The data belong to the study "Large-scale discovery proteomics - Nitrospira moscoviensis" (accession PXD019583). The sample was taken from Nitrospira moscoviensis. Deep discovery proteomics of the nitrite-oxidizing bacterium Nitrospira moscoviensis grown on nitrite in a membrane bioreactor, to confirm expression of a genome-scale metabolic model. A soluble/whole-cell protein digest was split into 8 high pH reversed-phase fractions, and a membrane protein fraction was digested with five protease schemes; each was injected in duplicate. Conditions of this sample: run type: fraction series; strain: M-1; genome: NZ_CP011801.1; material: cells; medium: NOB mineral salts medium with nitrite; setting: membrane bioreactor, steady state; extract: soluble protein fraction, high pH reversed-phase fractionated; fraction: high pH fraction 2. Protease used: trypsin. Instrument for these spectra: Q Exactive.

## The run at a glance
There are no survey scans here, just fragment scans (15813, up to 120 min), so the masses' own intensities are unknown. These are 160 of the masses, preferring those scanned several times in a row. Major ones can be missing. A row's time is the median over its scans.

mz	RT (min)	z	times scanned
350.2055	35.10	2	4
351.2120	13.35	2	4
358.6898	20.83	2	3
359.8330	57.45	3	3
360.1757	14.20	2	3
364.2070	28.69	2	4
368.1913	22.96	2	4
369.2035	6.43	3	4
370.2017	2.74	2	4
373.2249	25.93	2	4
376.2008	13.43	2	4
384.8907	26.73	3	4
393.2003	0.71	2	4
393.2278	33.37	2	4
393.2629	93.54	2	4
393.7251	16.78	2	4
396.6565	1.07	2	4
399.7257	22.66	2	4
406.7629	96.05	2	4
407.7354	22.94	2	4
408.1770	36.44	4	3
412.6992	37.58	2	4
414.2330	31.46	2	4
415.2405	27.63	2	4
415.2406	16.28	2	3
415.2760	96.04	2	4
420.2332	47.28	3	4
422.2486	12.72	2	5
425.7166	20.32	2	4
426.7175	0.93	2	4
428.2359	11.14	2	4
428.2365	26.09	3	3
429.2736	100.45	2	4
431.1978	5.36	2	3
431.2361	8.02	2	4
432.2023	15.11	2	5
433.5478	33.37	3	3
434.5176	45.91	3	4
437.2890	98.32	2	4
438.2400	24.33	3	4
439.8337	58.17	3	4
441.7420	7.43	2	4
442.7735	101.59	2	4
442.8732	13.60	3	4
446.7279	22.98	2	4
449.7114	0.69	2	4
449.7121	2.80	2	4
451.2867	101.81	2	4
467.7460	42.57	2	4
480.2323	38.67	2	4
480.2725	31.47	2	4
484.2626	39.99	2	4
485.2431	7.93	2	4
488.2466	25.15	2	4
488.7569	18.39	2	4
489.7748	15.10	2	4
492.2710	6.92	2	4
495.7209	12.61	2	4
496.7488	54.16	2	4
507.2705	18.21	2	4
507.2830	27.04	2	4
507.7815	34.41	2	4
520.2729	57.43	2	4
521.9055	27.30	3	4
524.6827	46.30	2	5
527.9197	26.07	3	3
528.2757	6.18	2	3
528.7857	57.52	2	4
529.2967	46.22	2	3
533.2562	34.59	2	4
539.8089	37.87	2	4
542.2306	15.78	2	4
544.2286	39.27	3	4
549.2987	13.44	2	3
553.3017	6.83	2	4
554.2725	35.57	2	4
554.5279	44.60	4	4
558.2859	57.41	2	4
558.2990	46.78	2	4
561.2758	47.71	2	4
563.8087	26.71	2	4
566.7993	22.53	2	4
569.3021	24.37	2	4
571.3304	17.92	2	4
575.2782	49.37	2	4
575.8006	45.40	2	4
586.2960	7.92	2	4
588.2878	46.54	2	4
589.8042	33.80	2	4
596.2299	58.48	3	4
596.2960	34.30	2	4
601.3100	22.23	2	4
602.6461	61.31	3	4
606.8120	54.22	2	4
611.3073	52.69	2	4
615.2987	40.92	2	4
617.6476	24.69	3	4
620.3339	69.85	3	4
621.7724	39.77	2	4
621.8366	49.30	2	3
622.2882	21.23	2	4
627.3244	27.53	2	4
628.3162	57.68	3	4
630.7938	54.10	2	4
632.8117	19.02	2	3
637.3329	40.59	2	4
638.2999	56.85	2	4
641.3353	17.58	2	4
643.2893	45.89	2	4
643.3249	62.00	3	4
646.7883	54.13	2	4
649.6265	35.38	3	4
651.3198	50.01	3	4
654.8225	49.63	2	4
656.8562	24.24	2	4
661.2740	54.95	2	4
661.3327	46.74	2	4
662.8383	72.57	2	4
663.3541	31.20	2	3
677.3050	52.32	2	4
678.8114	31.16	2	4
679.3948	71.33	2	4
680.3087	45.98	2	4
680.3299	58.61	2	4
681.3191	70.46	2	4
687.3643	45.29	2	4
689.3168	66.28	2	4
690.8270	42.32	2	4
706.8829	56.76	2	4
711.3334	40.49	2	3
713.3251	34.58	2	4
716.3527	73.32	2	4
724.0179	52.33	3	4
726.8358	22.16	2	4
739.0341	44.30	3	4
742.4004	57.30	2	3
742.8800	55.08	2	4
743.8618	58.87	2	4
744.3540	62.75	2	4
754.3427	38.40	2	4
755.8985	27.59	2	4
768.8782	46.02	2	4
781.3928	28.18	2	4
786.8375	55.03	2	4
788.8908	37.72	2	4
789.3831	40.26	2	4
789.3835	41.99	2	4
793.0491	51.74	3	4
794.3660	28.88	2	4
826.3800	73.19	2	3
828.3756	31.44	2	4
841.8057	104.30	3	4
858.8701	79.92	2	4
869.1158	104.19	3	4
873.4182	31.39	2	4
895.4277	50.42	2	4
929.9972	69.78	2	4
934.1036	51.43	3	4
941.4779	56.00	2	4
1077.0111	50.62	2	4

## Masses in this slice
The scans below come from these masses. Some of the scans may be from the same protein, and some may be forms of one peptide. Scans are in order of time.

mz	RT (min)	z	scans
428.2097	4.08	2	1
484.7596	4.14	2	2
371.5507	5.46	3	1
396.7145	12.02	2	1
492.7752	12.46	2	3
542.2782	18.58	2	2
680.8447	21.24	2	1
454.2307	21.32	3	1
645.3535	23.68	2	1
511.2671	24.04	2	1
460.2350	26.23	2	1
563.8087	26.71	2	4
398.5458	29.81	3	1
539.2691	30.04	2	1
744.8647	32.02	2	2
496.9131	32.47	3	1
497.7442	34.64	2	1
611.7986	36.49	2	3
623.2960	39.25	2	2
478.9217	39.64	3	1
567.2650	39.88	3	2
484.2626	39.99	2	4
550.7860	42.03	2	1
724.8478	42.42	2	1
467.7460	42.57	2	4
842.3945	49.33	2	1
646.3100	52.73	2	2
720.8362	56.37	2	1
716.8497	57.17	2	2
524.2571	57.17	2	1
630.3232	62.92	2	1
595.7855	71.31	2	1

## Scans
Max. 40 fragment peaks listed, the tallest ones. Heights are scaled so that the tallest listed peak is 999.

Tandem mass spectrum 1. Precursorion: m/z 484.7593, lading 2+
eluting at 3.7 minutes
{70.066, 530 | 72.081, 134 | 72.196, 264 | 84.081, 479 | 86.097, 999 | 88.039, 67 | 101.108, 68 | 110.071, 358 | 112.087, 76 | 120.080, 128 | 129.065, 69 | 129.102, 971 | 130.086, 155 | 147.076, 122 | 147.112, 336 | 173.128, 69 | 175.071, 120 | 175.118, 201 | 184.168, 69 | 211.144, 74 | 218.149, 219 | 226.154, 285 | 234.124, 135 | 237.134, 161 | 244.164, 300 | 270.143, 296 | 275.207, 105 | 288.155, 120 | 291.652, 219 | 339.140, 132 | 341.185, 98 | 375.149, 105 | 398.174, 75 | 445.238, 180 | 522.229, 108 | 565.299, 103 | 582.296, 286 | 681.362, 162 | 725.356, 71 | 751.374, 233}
Ranked matches:
- SSIVHGGSPK: very high
Fragment assignments: 70.066 = imm P | 72.081 = imm V | 84.081 = imm K-NH3 | 86.097 = imm L/I | 101.108 = imm K | 110.071 = imm H | 129.102 = y1-H2O | 130.086 = y1-NH3 | 147.076 = a2 | 147.112 = y1 | 175.071 = b2 | 226.154 = y2-H2O | 237.134 = int. VH | 244.164 = y2 | 270.143 = b3-H2O | 288.155 = b3 | 291.652 = y6++ | 339.140 = int. HGGS | 341.185 = y7++ | 445.238 = y5 | 582.296 = y6 | 681.362 = y7 | 725.356 = b8

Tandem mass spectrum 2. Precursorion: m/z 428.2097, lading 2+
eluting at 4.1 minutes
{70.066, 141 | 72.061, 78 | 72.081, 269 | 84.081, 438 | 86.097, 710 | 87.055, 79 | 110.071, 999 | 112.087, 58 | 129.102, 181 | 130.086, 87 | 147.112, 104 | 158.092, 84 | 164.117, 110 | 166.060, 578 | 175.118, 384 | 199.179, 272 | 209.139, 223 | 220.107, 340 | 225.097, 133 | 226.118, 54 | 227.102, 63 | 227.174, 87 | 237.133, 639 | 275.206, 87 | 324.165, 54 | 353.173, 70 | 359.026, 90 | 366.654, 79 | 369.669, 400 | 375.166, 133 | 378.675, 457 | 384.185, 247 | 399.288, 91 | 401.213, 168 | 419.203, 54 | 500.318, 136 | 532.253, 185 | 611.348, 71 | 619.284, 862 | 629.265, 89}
Ranked matches:
- VHSMPER: very high
Fragment assignments: 70.066 = imm P | 72.081 = imm V | 110.071 = imm H | 112.087 = imm R-NH3 | 158.092 = y1-NH3 | 175.118 = y1 | 209.139 = a2 | 225.097 = int. HS | 227.102 = int. PE | 237.133 = b2 | 324.165 = b3 | 369.669 = y6-H2O++ | 378.675 = y6++ | 384.185 = y3-NH3 | 401.213 = y3 | 419.203 = precursor-H2O++ | 532.253 = y4 | 619.284 = y5

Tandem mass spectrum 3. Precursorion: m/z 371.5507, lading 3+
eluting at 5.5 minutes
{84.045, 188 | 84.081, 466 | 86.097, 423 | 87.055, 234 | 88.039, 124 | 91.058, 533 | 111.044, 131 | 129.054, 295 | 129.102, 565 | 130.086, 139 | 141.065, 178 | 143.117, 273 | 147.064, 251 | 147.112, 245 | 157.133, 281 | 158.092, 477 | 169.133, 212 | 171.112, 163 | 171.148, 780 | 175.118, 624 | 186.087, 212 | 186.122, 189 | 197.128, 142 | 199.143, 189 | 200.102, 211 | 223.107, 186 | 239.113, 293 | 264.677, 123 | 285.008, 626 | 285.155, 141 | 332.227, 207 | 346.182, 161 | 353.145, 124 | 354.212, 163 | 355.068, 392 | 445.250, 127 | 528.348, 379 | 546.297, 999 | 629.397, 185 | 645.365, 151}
Ranked matches:
- NAVAQTPVGKK: very high
Fragment assignments: 84.045 = imm Q-NH3 | 84.081 = imm K-NH3 | 87.055 = a1 | 129.102 = y1-H2O | 130.086 = y1-NH3 | 147.112 = y1 | 158.092 = a2 | 186.087 = b2 | 264.677 = y5++ | 285.155 = b3 | 332.227 = y3 | 528.348 = y5 | 629.397 = y6

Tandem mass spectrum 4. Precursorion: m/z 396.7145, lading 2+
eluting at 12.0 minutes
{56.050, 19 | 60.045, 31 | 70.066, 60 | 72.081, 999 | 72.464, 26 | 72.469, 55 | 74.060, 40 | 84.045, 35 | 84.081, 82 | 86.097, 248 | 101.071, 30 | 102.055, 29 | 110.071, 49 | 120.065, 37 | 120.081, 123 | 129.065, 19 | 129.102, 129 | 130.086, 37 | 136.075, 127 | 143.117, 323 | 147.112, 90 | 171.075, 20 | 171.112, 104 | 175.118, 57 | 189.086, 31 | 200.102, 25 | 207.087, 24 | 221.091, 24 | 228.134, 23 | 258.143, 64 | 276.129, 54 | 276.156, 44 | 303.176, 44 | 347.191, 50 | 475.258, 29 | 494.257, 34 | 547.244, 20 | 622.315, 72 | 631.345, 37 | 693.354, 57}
Ranked matches:
- VAGAFAEK: very high
Fragment assignments: 72.081 = imm V | 84.045 = imm E-H2O | 84.081 = imm K-NH3 | 101.071 = int. AG-CO | 102.055 = imm E | 120.081 = imm F | 129.065 = int. AG | 129.102 = y1-H2O | 130.086 = y1-NH3 | 143.117 = a2 | 147.112 = y1 | 171.112 = b2 | 200.102 = int. AGA | 228.134 = b3 | 258.143 = y2-H2O | 276.156 = y2 | 347.191 = y3 | 494.257 = y4 | 622.315 = y6 | 693.354 = y7

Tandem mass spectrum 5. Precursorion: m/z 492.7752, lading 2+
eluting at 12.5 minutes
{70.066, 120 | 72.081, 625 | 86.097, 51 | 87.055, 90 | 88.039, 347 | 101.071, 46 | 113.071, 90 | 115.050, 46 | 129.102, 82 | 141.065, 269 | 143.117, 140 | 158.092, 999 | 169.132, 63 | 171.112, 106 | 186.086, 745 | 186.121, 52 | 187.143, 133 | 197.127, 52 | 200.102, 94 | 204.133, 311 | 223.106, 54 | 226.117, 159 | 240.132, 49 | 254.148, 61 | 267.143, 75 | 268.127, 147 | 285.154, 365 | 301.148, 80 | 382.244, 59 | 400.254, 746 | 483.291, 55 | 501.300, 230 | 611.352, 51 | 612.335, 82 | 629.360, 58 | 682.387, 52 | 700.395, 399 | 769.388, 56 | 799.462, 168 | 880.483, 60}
Relative to scan 3, the neutral mass is about 128.09 Da lighter. Recurring here: that scan's b2 and b3. Moved by the same mass: scan 3's y3 to 204.133 (y2 here), y5 to 400.254 (y4 here), y6 to 501.300 (y5 here).
Ranked matches:
- NAVAQTPVGK: very high
Fragment assignments: 70.066 = imm P | 72.081 = imm V | 87.055 = a1 | 101.071 = imm Q | 129.102 = y1-H2O | 143.117 = int. AV-CO | 158.092 = a2 | 169.132 = int. PV-CO | 171.112 = int. AV | 186.086 = b2 | 186.121 = y2-H2O | 197.127 = int. PV | 200.102 = int. AQ | 204.133 = y2 | 254.148 = int. PVG | 267.143 = b3-H2O | 268.127 = b3-NH3 | 285.154 = b3 | 301.148 = int. AQT | 382.244 = y4-H2O | 400.254 = y4 | 483.291 = y5-H2O | 501.300 = y5 | 611.352 = y6-H2O | 612.335 = y6-NH3 | 629.360 = y6 | 682.387 = y7-H2O | 700.395 = y7 | 799.462 = y8

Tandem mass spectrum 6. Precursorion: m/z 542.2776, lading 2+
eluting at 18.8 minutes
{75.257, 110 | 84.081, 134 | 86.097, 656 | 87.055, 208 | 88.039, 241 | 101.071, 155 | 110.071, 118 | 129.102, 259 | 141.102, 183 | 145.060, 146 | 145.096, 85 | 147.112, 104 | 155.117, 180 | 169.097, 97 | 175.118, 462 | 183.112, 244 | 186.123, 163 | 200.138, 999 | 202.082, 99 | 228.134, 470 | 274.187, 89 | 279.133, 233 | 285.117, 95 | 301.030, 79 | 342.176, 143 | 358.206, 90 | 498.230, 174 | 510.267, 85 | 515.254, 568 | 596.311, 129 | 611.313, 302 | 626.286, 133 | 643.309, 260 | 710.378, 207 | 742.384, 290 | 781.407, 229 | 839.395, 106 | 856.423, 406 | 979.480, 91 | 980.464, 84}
Ranked matches:
- NLNVQPNER: very high
Fragment assignments: 86.097 = imm L/I | 87.055 = a1 | 101.071 = imm Q | 175.118 = y1 | 200.138 = a2 | 228.134 = b2 | 342.176 = b3 | 498.230 = y4-NH3 | 515.254 = y4 | 626.286 = y5-NH3 | 643.309 = y5 | 742.384 = y6 | 839.395 = y7-NH3 | 856.423 = y7

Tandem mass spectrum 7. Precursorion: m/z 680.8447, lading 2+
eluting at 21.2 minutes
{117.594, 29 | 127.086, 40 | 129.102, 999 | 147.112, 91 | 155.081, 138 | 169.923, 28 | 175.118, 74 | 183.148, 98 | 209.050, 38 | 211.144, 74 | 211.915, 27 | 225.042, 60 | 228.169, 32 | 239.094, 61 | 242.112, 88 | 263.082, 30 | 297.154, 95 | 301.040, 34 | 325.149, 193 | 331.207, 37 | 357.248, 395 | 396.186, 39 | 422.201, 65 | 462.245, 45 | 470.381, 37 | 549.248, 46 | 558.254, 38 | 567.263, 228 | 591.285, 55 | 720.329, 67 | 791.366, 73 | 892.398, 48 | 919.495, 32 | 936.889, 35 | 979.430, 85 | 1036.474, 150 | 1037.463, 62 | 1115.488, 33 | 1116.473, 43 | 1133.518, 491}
Ranked matches:
- VKPGSTAEEMGVR: very high
Fragment assignments: 175.118 = y1 | 211.144 = b2-NH3 | 228.169 = b2 | 242.112 = int. PGS | 331.207 = y3 | 396.186 = y7++ | 462.245 = y4 | 558.254 = y11-H2O++ | 567.263 = y11++ | 591.285 = y5 | 720.329 = y6 | 791.366 = y7 | 1036.474 = y10 | 1133.518 = y11

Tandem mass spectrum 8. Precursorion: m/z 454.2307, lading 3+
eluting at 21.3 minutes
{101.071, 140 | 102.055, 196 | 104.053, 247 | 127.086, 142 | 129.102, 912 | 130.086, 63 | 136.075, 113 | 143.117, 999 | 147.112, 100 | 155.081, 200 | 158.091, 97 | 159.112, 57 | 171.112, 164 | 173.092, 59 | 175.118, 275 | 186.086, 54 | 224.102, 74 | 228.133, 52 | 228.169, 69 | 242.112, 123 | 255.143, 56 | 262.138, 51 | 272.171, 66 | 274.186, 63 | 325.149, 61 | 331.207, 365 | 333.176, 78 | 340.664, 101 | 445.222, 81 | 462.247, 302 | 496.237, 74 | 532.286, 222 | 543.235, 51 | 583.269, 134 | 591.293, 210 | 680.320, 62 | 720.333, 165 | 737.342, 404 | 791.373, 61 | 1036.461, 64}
The same neutral mass as scan 7, at another charge and at about the same time. Shared peaks include that scan's b2, y1, y3, y4, y5, y6, y7 and y10.
Ranked matches:
- VKPGSTAEEMGVR: very high
Fragment assignments: 102.055 = imm E | 104.053 = imm M | 158.091 = y1-NH3 | 175.118 = y1 | 224.102 = int. PGS-H2O | 228.169 = b2 | 242.112 = int. PGS | 274.186 = y2 | 331.207 = y3 | 445.222 = y4-NH3 | 462.247 = y4 | 543.235 = int. PGSTAE | 591.293 = y5 | 720.333 = y6 | 791.373 = y7 | 1036.461 = y10
Probable second peptide in the scan: GIGPSYADK (2+, m/z 454.23): 147.112 = y1 | 171.112 = b2 | 228.133 = b3 | 262.138 = y2 | 333.176 = y3 | 496.237 = y4 | 583.269 = y5 | 680.320 = y6 | 737.342 = y7

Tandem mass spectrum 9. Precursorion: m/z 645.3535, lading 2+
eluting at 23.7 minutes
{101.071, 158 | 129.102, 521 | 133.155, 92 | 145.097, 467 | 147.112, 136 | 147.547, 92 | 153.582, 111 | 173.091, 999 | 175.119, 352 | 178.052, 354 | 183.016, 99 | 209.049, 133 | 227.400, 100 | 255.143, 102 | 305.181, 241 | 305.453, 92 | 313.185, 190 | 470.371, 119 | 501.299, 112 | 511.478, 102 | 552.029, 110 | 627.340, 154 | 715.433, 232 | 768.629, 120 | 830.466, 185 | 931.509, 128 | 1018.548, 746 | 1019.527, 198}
Ranked matches:
- TAVSTDAEIVKR: very high
Fragment assignments: 145.097 = a2 | 173.091 = b2 | 175.119 = y1 | 715.433 = y6 | 830.466 = y7 | 931.509 = y8 | 1018.548 = y9

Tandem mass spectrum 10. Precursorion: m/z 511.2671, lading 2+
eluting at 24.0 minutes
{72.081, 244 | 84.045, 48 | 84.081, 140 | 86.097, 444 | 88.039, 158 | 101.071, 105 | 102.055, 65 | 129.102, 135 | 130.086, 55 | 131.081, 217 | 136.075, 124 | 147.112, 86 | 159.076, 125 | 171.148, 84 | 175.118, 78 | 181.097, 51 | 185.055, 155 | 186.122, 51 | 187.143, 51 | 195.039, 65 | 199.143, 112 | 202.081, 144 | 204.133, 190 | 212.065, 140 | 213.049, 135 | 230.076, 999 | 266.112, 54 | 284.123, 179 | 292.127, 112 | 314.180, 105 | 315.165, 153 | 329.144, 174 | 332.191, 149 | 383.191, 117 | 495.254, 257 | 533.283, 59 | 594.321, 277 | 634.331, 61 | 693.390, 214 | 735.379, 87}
Ranked matches:
- DNVVVYQGK: very high
Fragment assignments: 72.081 = imm V | 84.045 = imm Q-NH3 | 84.081 = imm K-NH3 | 88.039 = a1 | 101.071 = imm Q | 129.102 = y1-H2O | 130.086 = y1-NH3 | 136.075 = imm Y | 147.112 = y1 | 171.148 = int. VV-CO | 186.122 = y2-H2O | 199.143 = int. VV | 202.081 = a2 | 204.133 = y2 | 212.065 = b2-H2O | 213.049 = b2-NH3 | 230.076 = b2 | 292.127 = int. YQ | 314.180 = y3-H2O | 315.165 = y3-NH3 | 329.144 = b3 | 332.191 = y3 | 495.254 = y4 | 594.321 = y5 | 693.390 = y6

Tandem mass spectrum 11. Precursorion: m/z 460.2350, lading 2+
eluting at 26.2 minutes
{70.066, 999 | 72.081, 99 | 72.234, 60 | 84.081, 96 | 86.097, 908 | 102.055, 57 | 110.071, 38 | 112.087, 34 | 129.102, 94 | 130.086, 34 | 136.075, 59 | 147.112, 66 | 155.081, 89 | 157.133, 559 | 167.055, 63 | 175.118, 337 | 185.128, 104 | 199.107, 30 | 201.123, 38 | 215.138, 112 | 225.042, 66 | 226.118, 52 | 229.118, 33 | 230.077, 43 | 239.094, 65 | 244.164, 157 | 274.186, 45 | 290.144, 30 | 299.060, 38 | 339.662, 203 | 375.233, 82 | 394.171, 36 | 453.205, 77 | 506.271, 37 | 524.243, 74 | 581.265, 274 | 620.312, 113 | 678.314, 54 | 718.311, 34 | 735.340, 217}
Ranked matches:
- ALDNMTVR: very high
Fragment assignments: 72.081 = imm V | 86.097 = imm L/I | 112.087 = imm R-NH3 | 157.133 = a2 | 175.118 = y1 | 185.128 = b2 | 201.123 = int. TV | 229.118 = int. LD | 230.077 = int. DN | 274.186 = y2 | 375.233 = y3 | 506.271 = y4 | 620.312 = y5 | 718.311 = y6-NH3 | 735.340 = y6

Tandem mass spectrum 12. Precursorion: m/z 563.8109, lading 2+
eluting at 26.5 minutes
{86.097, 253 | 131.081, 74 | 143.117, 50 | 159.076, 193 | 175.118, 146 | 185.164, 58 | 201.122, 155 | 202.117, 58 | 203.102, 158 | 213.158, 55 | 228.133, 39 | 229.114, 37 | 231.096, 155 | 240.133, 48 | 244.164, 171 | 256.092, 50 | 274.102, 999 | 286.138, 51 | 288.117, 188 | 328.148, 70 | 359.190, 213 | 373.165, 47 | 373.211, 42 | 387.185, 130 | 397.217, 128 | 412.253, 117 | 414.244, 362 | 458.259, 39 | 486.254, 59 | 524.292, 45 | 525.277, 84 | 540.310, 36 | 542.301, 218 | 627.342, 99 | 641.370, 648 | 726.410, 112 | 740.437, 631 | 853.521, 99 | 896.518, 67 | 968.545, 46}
Ranked matches:
- TGDIVVQPAAR: very high
Fragment assignments: 86.097 = imm L/I | 131.081 = a2 | 159.076 = b2 | 175.118 = y1 | 185.164 = int. IV-CO | 213.158 = int. IV | 228.133 = int. VQ | 240.133 = int. PAA | 256.092 = b3-H2O | 274.102 = b3 | 286.138 = int. GDI | 359.190 = a4 | 387.185 = b4 | 397.217 = y4-NH3 | 414.244 = y4 | 458.259 = a5 | 486.254 = b5 | 525.277 = y5-NH3 | 542.301 = y5 | 641.370 = y6 | 740.437 = y7 | 853.521 = y8 | 968.545 = y9
Probable second peptide in the scan: TEGIVSGAPAPK (2+, m/z 563.81): 231.096 = b2 | 244.164 = y2 | 288.117 = b3 | 412.253 = y4 | 540.310 = y6 | 627.342 = y7 | 726.410 = y8 | 896.518 = y10

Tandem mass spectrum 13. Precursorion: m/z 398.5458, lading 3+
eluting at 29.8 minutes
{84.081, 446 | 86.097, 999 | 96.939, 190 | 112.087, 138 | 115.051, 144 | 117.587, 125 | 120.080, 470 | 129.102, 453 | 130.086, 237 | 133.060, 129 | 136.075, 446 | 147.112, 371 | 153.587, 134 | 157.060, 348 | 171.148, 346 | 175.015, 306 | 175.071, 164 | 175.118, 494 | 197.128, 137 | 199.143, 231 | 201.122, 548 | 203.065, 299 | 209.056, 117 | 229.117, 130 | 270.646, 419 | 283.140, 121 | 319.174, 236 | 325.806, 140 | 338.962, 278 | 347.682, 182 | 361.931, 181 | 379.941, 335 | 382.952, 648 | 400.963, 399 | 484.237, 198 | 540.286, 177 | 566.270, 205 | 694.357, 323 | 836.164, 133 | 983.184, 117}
Ranked matches:
- SDVVVGPHLDR: very high
Fragment assignments: 86.097 = imm L/I | 112.087 = imm R-NH3 | 175.071 = a2 | 175.118 = y1 | 203.065 = b2 | 270.646 = y4++ | 319.174 = y5++ | 347.682 = y6++ | 540.286 = y4 | 694.357 = y6

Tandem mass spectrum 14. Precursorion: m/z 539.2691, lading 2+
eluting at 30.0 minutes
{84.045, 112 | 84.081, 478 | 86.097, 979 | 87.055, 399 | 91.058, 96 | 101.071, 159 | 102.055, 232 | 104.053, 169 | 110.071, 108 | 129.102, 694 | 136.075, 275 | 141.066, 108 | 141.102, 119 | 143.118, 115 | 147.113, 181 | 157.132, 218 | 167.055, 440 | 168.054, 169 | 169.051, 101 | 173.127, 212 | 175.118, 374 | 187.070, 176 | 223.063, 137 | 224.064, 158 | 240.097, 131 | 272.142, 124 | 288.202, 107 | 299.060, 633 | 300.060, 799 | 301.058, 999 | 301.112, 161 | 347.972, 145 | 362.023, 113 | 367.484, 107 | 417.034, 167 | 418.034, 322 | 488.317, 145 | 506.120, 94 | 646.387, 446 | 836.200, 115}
Ranked matches:
- ADNMGTVTIR: very high
Fragment assignments: 86.097 = imm L/I | 87.055 = imm N | 104.053 = imm M | 175.118 = y1 | 187.070 = b2 | 288.202 = y2 | 301.112 = b3 | 488.317 = y4 | 646.387 = y6

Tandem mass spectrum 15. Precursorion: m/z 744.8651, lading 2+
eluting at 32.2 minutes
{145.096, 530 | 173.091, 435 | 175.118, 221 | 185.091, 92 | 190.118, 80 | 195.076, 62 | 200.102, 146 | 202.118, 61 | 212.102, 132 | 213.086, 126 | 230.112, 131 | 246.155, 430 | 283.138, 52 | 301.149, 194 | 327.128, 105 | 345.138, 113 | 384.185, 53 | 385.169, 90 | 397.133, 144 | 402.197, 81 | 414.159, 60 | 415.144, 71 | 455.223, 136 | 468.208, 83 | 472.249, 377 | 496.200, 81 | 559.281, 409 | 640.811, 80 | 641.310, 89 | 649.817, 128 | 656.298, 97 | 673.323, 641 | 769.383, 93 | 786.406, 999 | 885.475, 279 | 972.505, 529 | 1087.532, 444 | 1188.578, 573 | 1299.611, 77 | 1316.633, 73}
Ranked matches:
- TAQTDSVLNSPEAR: very high
Fragment assignments: 145.096 = a2 | 173.091 = b2 | 175.118 = y1 | 185.091 = int. SP | 200.102 = int. AQ | 202.118 = int. QT-CO | 212.102 = int. QT-H2O | 230.112 = int. QT | 246.155 = y2 | 283.138 = b3-H2O | 301.149 = b3 | 327.128 = int. QTD-H2O | 345.138 = int. QTD | 384.185 = b4-H2O | 385.169 = b4-NH3 | 402.197 = b4 | 455.223 = y4-NH3 | 472.249 = y4 | 559.281 = y5 | 649.817 = y12-H2O++ | 656.298 = y6-NH3 | 673.323 = y6 | 769.383 = y7-NH3 | 786.406 = y7 | 885.475 = y8 | 972.505 = y9 | 1087.532 = y10 | 1188.578 = y11 | 1299.611 = y12-NH3 | 1316.633 = y12

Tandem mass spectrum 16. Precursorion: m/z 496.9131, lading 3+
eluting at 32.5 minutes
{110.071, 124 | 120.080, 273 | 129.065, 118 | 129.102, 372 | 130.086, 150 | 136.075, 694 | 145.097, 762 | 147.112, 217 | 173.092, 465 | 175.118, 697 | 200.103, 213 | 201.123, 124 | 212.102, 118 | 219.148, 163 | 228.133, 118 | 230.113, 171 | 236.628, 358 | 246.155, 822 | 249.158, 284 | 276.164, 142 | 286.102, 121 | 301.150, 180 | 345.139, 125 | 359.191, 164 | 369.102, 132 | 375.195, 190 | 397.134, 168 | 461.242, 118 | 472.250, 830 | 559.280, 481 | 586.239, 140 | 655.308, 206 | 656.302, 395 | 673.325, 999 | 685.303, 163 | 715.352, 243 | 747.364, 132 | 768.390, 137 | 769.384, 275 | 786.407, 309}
The same neutral mass as scan 15, in a different charge state and at about the same time. Shared peaks include that scan's b2, b3, y1, y2, y4, y5, y6 and y7.
Ranked matches:
- TAQTDSVLNSPEAR: very high
Fragment assignments: 145.097 = a2 | 173.092 = b2 | 175.118 = y1 | 200.103 = int. AQ | 212.102 = int. QT-H2O | 228.133 = int. LN | 230.113 = int. QT | 236.628 = y4++ | 246.155 = y2 | 301.150 = b3 | 345.139 = int. QTD | 375.195 = y3 | 472.250 = y4 | 559.280 = y5 | 586.239 = b6-H2O | 655.308 = y6-H2O | 656.302 = y6-NH3 | 673.325 = y6 | 768.390 = y7-H2O | 769.384 = y7-NH3 | 786.407 = y7

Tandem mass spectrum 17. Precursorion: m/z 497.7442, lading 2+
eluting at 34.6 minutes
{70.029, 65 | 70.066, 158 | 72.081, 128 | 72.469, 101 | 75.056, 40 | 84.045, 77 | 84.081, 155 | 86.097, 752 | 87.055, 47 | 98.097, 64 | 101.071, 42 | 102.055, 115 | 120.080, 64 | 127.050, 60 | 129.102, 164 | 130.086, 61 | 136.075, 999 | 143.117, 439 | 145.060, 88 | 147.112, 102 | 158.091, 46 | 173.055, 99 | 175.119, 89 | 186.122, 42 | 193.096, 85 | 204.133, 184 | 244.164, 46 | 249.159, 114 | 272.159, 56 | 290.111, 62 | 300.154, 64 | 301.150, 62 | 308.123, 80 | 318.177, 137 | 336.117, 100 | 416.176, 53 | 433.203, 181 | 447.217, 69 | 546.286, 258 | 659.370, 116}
Ranked matches:
- ALSM(+15.99)KEDGK: very low
Fragment assignments: 84.045 = imm E-H2O | 84.081 = imm K-NH3 | 86.097 = imm L/I | 102.055 = imm E | 129.102 = y1-H2O | 130.086 = y1-NH3 | 147.112 = y1 | 186.122 = y2-H2O | 204.133 = y2 | 244.164 = a3 | 272.159 = b3 | 301.150 = y3-H2O | 416.176 = b8-NH3++

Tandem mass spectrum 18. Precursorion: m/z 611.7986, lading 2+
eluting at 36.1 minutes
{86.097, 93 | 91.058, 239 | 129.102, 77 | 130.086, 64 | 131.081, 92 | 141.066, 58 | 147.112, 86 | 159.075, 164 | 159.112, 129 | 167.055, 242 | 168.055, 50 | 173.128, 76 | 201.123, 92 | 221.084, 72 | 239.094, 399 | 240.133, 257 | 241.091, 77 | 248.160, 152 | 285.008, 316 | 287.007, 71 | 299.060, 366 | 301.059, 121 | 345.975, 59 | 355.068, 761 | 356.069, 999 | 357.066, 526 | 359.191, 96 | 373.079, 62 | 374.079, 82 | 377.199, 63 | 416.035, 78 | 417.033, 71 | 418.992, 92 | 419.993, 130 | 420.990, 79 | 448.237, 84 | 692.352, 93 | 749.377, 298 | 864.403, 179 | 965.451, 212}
Ranked matches:
- ASVTDGPFAETK: very high
Fragment assignments: 129.102 = y1-H2O | 130.086 = y1-NH3 | 131.081 = a2 | 141.066 = b2-H2O | 147.112 = y1 | 159.075 = b2 | 240.133 = b3-H2O | 248.160 = y2 | 359.191 = b4 | 377.199 = y3 | 448.237 = y4 | 692.352 = y6 | 749.377 = y7 | 864.403 = y8 | 965.451 = y9

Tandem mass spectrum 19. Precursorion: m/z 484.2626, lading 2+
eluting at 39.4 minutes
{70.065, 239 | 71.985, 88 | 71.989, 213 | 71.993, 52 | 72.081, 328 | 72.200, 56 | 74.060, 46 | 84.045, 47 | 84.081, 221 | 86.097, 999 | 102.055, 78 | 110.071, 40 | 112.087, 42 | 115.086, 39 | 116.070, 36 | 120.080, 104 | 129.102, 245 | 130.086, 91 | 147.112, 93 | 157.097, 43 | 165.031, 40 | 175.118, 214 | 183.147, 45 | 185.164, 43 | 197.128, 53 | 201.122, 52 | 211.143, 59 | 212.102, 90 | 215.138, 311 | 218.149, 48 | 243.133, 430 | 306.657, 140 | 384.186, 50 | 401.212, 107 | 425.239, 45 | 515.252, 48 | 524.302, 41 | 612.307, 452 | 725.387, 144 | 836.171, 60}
Ranked matches:
- LELPNPER: very high
Fragment assignments: 70.065 = imm P | 84.045 = imm E-H2O | 86.097 = imm L/I | 102.055 = imm E | 112.087 = imm R-NH3 | 175.118 = y1 | 183.147 = int. LP-CO | 211.143 = int. LP | 212.102 = int. PN | 215.138 = a2 | 243.133 = b2 | 306.657 = y5++ | 384.186 = y3-NH3 | 401.212 = y3 | 515.252 = y4 | 612.307 = y5 | 725.387 = y6

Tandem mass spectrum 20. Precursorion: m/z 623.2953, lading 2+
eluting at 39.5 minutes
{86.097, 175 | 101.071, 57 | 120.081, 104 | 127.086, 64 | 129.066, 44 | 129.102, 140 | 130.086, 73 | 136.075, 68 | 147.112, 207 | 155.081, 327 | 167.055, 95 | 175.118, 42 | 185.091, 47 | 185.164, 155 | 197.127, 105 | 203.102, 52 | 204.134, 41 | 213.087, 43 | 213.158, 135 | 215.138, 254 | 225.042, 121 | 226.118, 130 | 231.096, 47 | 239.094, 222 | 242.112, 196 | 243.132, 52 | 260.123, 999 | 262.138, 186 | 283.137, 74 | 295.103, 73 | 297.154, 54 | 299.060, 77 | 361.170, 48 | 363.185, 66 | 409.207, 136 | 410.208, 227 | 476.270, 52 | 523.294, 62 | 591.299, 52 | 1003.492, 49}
Ranked matches:
- TEGPQASITTPGS: high
Fragment assignments: 86.097 = imm L/I | 101.071 = imm Q | 203.102 = a2 | 213.087 = b2-H2O | 231.096 = b2 | 242.112 = y3-H2O | 260.123 = y3 | 297.154 = int. PQA | 361.170 = y4

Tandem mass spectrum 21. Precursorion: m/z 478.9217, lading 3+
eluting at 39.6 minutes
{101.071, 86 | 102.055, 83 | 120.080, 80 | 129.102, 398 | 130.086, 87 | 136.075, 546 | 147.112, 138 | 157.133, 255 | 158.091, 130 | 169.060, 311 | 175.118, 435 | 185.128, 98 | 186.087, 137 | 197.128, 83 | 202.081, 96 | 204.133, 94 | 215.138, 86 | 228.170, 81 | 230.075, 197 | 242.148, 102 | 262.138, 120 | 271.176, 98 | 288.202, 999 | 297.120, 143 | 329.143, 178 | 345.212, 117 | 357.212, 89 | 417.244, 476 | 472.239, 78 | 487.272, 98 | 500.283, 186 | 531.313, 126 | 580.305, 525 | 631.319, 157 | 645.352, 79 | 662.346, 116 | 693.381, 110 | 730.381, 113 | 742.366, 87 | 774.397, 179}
Ranked matches:
- VKQVDGDLYEIR: very high
Fragment assignments: 101.071 = imm Q | 102.055 = imm E | 136.075 = imm Y | 158.091 = y1-NH3 | 175.118 = y1 | 228.170 = b2 | 271.176 = y2-NH3 | 288.202 = y2 | 417.244 = y3 | 580.305 = y4 | 742.366 = b7

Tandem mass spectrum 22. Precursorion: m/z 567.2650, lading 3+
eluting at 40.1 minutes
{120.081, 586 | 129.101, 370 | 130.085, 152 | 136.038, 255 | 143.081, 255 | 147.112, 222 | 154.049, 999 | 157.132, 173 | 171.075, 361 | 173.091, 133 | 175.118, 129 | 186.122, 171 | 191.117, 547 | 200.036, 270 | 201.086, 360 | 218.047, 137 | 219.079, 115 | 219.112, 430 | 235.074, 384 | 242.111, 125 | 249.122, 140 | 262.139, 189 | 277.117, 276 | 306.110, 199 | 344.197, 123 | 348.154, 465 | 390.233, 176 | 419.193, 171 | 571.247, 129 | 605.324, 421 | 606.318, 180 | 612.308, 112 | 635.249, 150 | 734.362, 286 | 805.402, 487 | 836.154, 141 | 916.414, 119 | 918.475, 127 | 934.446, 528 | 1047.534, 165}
Ranked matches:
- SM(+15.99)AFEAIEAESQKDK: very high
Fragment assignments: 120.081 = imm F | 129.101 = y1-H2O | 130.085 = y1-NH3 | 147.112 = y1 | 171.075 = b2-CH4SO | 235.074 = b2 | 242.111 = b3-CH4SO | 262.139 = y2 | 306.110 = b3 | 348.154 = int. AFE | 390.233 = y3 | 419.193 = int. AFEA | 605.324 = y5 | 635.249 = b6-H2O | 734.362 = y6 | 805.402 = y7 | 934.446 = y8 | 1047.534 = y9

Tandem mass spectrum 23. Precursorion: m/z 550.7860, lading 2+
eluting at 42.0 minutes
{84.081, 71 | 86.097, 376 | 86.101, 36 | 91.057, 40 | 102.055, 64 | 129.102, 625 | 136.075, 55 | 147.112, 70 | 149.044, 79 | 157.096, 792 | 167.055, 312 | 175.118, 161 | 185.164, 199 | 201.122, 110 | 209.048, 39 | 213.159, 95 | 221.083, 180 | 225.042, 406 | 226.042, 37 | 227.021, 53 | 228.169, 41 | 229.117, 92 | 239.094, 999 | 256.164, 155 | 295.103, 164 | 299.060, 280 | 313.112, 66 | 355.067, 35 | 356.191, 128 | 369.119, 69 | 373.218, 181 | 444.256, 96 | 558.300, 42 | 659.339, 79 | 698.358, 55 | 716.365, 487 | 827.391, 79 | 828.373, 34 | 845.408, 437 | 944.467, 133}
Ranked matches: no confident match

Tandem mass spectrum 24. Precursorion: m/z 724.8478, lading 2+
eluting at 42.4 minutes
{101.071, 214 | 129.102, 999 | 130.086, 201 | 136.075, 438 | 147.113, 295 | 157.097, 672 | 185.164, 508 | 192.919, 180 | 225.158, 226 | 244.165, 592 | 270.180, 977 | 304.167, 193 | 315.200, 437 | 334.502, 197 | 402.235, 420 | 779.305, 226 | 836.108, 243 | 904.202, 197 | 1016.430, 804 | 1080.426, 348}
Ranked matches:
- GVLVSDVM(+15.99)DDSPAK: high
Fragment assignments: 129.102 = a2 | 130.086 = y1-NH3 | 147.113 = y1 | 157.097 = b2 | 270.180 = b3 | 315.200 = y3 | 402.235 = y4

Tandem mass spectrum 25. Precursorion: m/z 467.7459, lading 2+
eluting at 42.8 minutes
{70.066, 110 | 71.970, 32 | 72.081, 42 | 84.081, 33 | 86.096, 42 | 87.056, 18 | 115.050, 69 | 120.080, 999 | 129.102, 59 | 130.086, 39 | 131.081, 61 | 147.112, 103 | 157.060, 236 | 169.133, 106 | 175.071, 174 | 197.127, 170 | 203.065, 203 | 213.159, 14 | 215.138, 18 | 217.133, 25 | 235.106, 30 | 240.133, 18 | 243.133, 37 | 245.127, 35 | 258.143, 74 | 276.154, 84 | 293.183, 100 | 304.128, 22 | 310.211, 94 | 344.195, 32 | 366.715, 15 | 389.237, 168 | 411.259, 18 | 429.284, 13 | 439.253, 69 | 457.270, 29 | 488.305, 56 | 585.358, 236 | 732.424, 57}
Ranked matches:
- SDFPVLEK: very high
Fragment assignments: 70.066 = imm P | 72.081 = imm V | 84.081 = imm K-NH3 | 86.096 = imm L/I | 120.080 = imm F | 129.102 = y1-H2O | 130.086 = y1-NH3 | 147.112 = y1 | 169.133 = int. PV-CO | 175.071 = a2 | 197.127 = int. PV | 203.065 = b2 | 213.159 = int. VL | 215.138 = int. LE-CO | 217.133 = int. FP-CO | 243.133 = int. LE | 245.127 = int. FP | 258.143 = y2-H2O | 276.154 = y2 | 293.183 = y5++ | 310.211 = int. PVL | 344.195 = int. FPV | 366.715 = y6++ | 389.237 = y3 | 439.253 = int. PVLE | 488.305 = y4 | 585.358 = y5 | 732.424 = y6

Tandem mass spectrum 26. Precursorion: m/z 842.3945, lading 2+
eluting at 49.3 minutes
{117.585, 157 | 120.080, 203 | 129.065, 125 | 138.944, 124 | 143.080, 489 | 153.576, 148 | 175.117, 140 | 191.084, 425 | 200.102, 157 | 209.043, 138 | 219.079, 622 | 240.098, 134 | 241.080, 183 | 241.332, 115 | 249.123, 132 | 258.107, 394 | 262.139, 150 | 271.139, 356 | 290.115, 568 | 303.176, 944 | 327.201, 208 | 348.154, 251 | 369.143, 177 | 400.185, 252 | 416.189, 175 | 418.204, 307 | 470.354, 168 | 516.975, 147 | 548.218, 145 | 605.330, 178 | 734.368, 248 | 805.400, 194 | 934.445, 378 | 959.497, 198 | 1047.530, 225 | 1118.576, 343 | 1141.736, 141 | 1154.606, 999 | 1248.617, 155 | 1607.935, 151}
Relative to scan 22, this peptide measures about 16.00 Da lighter. The peaks in common include that scan's y2, y5, y6, y7, y8 and y9. Shifted by that mass: that scan's b2 to 219.079, b3 to 290.115.
Ranked matches:
- SMAFEAIEAESQKDK: very high
Fragment assignments: 120.080 = imm F | 191.084 = a2 | 219.079 = b2 | 262.139 = y2 | 290.115 = b3 | 348.154 = int. AFE | 548.218 = b5-H2O | 605.330 = y5 | 734.368 = y6 | 805.400 = y7 | 934.445 = y8 | 1047.530 = y9 | 1118.576 = y10
Probable second peptide in the scan: AAQEQPVLNVVDDQR (2+, m/z 841.43): 143.080 = b2 | 175.117 = y1 | 271.139 = b3 | 303.176 = y2 | 400.185 = b4 | 418.204 = y3 | 1154.606 = y10

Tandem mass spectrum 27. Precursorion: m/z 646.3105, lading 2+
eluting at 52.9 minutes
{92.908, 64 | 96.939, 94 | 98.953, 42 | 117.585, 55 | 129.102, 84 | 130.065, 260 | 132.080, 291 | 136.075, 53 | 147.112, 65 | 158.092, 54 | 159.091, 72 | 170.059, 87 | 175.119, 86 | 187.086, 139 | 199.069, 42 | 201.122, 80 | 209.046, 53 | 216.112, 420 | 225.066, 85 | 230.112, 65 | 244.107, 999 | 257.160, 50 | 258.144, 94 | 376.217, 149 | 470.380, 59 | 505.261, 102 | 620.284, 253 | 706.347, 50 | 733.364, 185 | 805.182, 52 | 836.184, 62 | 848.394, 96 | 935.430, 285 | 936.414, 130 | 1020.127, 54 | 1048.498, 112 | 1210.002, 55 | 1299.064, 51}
Ranked matches:
- GWISDIN(+0.98)ETQK: very high
Fragment assignments: 129.102 = y1-H2O | 147.112 = y1 | 159.091 = imm W | 201.122 = int. IS | 216.112 = a2 | 230.112 = int. TQ | 244.107 = b2 | 257.160 = y2-H2O | 258.144 = y2-NH3 | 376.217 = y3 | 505.261 = y4 | 620.284 = y5 | 733.364 = y6 | 848.394 = y7 | 935.430 = y8

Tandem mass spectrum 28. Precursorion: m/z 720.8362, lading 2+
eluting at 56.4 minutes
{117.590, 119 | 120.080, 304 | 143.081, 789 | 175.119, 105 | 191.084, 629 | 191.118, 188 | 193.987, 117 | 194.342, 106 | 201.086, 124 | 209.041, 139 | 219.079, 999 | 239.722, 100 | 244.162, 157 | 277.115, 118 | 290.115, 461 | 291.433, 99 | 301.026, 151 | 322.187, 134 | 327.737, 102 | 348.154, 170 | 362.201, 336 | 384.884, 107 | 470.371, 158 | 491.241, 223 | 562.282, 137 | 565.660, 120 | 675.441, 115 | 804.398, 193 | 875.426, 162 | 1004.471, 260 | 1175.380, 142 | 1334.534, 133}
Against scan 26, this peptide measures about 243.12 Da lighter. The peaks in common include scan 26's b2 and b3. Moved by the same mass: that scan's y6 to 491.241 (y4 here), y7 to 562.282 (y5 here), y9 to 804.398 (y7 here).
Ranked matches:
- SMAFEAIEAESQK: very high
Fragment assignments: 120.080 = imm F | 191.084 = a2 | 201.086 = int. EA | 219.079 = b2 | 277.115 = int. FE | 290.115 = b3 | 348.154 = int. AFE | 362.201 = y3 | 491.241 = y4 | 562.282 = y5 | 804.398 = y7 | 875.426 = y8 | 1004.471 = y9

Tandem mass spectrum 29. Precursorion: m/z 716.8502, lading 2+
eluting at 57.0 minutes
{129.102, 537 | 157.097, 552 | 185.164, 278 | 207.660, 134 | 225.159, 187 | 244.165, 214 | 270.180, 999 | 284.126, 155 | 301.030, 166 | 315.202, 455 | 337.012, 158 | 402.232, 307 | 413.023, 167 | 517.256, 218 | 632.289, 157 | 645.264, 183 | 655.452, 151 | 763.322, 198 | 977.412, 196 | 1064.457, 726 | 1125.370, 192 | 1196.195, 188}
Against scan 24, this peptide measures about 16.00 Da lighter. The peaks in common include that scan's b2, b3, y3 and y4.
Ranked matches:
- GVLVSDVMDDSPAK: very high
Fragment assignments: 129.102 = a2 | 157.097 = b2 | 270.180 = b3 | 315.202 = y3 | 402.232 = y4 | 517.256 = y5 | 632.289 = y6 | 763.322 = y7 | 977.412 = y9 | 1064.457 = y10

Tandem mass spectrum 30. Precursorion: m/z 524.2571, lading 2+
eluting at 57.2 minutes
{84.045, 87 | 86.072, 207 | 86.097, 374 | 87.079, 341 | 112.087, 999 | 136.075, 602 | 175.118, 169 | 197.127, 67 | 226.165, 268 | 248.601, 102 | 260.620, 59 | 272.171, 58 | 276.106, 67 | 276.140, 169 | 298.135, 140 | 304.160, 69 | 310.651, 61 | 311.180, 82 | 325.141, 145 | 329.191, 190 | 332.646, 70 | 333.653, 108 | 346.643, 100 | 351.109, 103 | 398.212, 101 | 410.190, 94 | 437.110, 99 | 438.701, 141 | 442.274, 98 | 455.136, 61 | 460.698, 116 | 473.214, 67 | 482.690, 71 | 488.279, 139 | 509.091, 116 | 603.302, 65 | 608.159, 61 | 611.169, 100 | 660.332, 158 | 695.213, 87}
Ranked matches:
- (-17.03)-QLYGDAIER: very high
Fragment assignments: 84.045 = a1 | 86.097 = imm L/I | 112.087 = imm R-NH3 | 136.075 = imm Y | 175.118 = y1 | 197.127 = a2 | 304.160 = y2 | 488.279 = y4 | 603.302 = y5 | 660.332 = y6

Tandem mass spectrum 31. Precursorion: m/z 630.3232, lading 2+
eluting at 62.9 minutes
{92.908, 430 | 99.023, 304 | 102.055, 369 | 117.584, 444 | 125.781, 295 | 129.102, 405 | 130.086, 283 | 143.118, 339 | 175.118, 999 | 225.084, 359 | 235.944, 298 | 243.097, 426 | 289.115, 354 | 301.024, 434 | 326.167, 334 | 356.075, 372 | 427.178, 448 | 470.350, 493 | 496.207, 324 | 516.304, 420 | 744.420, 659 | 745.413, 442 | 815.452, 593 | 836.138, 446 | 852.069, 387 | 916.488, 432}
Ranked matches: unknown

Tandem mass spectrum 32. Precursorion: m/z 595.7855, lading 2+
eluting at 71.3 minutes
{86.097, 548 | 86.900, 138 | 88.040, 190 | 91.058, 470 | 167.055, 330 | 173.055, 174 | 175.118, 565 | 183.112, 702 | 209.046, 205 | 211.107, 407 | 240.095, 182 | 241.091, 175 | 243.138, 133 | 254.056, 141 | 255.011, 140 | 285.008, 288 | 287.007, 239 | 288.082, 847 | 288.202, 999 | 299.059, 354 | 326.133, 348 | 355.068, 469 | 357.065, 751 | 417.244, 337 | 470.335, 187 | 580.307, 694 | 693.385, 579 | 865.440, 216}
Compared with scan 21, this peptide measures about 244.19 Da lighter. Recurring here: scan 21's y1, y2, y3 and y4.
Ranked matches:
- (-17.03)-QVDGDLYEIR: very high
Fragment assignments: 86.097 = imm L/I | 88.040 = imm D | 173.055 = int. DG | 175.118 = y1 | 183.112 = a2 | 211.107 = b2 | 288.082 = int. DGD | 288.202 = y2 | 326.133 = b3 | 417.244 = y3 | 580.307 = y4 | 693.385 = y5 | 865.440 = y7

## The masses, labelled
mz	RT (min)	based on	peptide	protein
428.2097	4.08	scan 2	VHSMPER	Putative Heavy metal efflux system, membrane fusion protein (A0A0K2GDK0)
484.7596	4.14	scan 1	SSIVHGGSPK	Uncharacterized protein (A0A0K2G9D2)
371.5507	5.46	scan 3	NAVAQTPVGKK	Putative periplasmic serine endoprotease DegP-like (A0A0K2GG75)
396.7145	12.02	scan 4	VAGAFAEK	Putative Helicase (A0A0K2GFK9)
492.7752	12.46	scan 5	NAVAQTPVGK	Putative periplasmic serine endoprotease DegP-like (A0A0K2GG75)
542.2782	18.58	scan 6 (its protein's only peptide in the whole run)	NLNVQPNER	pmtA (rests on one peptide)
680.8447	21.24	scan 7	VKPGSTAEEMGVR	Putative periplasmic serine endoprotease DegP-like (A0A0K2GG75)
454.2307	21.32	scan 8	VKPGSTAEEMGVR	Putative periplasmic serine endoprotease DegP-like (A0A0K2GG75)
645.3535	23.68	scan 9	TAVSTDAEIVKR	aroK
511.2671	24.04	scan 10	DNVVVYQGK	infB
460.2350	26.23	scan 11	ALDNMTVR	bcp3
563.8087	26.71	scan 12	TGDIVVQPAAR	Putative Heavy metal efflux system, membrane fusion protein (A0A0K2GDK0)
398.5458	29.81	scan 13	SDVVVGPHLDR	Uncharacterized protein (A0A0K2G9D2)
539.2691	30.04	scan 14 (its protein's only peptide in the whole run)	ADNMGTVTIR	Type 4 fimbrial biogenesis protein PilX N-terminal domain-containing protein (A0A0K2GIR0) (rests on one peptide)
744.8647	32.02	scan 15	TAQTDSVLNSPEAR	purE
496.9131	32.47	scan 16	TAQTDSVLNSPEAR	purE
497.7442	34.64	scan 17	ALSM(+15.99)KEDGK (only a guess)	Uncharacterized protein (A0A0K2G9D2), if the peptide is right
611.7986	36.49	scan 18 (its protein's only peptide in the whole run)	ASVTDGPFAETK	YCII-related domain-containing protein (A0A0K2G7F8) (rests on one peptide)
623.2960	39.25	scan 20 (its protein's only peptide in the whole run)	TEGPQASITTPGS	Uncharacterized protein (A0A0K2G744) (rests on one peptide)
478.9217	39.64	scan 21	VKQVDGDLYEIR	Uncharacterized protein (A0A0K2GB14)
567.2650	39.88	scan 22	SM(+15.99)AFEAIEAESQKDK	infB
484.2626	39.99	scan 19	LELPNPER	Putative Heavy metal efflux system, membrane fusion protein (A0A0K2GDK0)
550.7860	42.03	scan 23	unknown	-
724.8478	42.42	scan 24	GVLVSDVM(+15.99)DDSPAK	Putative periplasmic serine endoprotease DegP-like (A0A0K2GG75)
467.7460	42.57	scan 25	SDFPVLEK	purE
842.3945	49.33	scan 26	SMAFEAIEAESQKDK	infB
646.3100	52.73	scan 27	GWISDIN(+0.98)ETQK	bcp3
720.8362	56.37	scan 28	SMAFEAIEAESQK	infB
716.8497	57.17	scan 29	GVLVSDVMDDSPAK	Putative periplasmic serine endoprotease DegP-like (A0A0K2GG75)
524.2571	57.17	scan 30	(-17.03)-QLYGDAIER	Putative Helicase (A0A0K2GFK9)
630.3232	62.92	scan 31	unknown	-
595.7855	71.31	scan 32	(-17.03)-QVDGDLYEIR	Uncharacterized protein (A0A0K2GB14)

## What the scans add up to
- Scans 1 and 13: 2 peptides of Uncharacterized protein (NITMOv2_0781, A0A0K2G9D2). These scans cover residues 92-102 and 405-414 of its 470 residues. Scan 17 may belong here too.
- Scans 2, 12 and 19: 3 peptides of Putative Heavy metal efflux system, membrane fusion protein (NITMOv2_2615, A0A0K2GDK0). These scans cover residues 97-107, 345-352 and 364-370 of its 442 residues.
- Scans 3, 5, 7, 8, 24 and 29: 4 peptides of Putative periplasmic serine endoprotease DegP-like (NITMOv2_3472, A0A0K2GG75). These scans cover residues 330-343, 369-379 and 452-464 of its 513 residues.
- Scans 4 and 30: 2 peptides of Putative Helicase (NITMOv2_3343, A0A0K2GFK9). These scans cover residues 281-288 and 856-864 of its 1244 residues.
- Scans 10, 22, 26 and 28: 3 peptides of Translation initiation factor IF-2 (infB, A0A0K2GJQ7). These scans cover residues 183-197 and 782-790 of its 838 residues.
- Scans 11 and 27: 2 peptides of Peroxiredoxin (bcp3, A0A0K2GCR5). These scans cover residues 79-89 and 115-122 of its 211 residues.
- Scans 15, 16 and 25: 2 peptides of N5-carboxyaminoimidazole ribonucleotide mutase (purE, A0A0K2GI72). These scans cover residues 34-41 and 167-180 of its 196 residues.
- Scans 21 and 32: 2 peptides of Uncharacterized protein (NITMOv2_1741, A0A0K2GB14). These scans cover residues 112-123 of its 186 residues.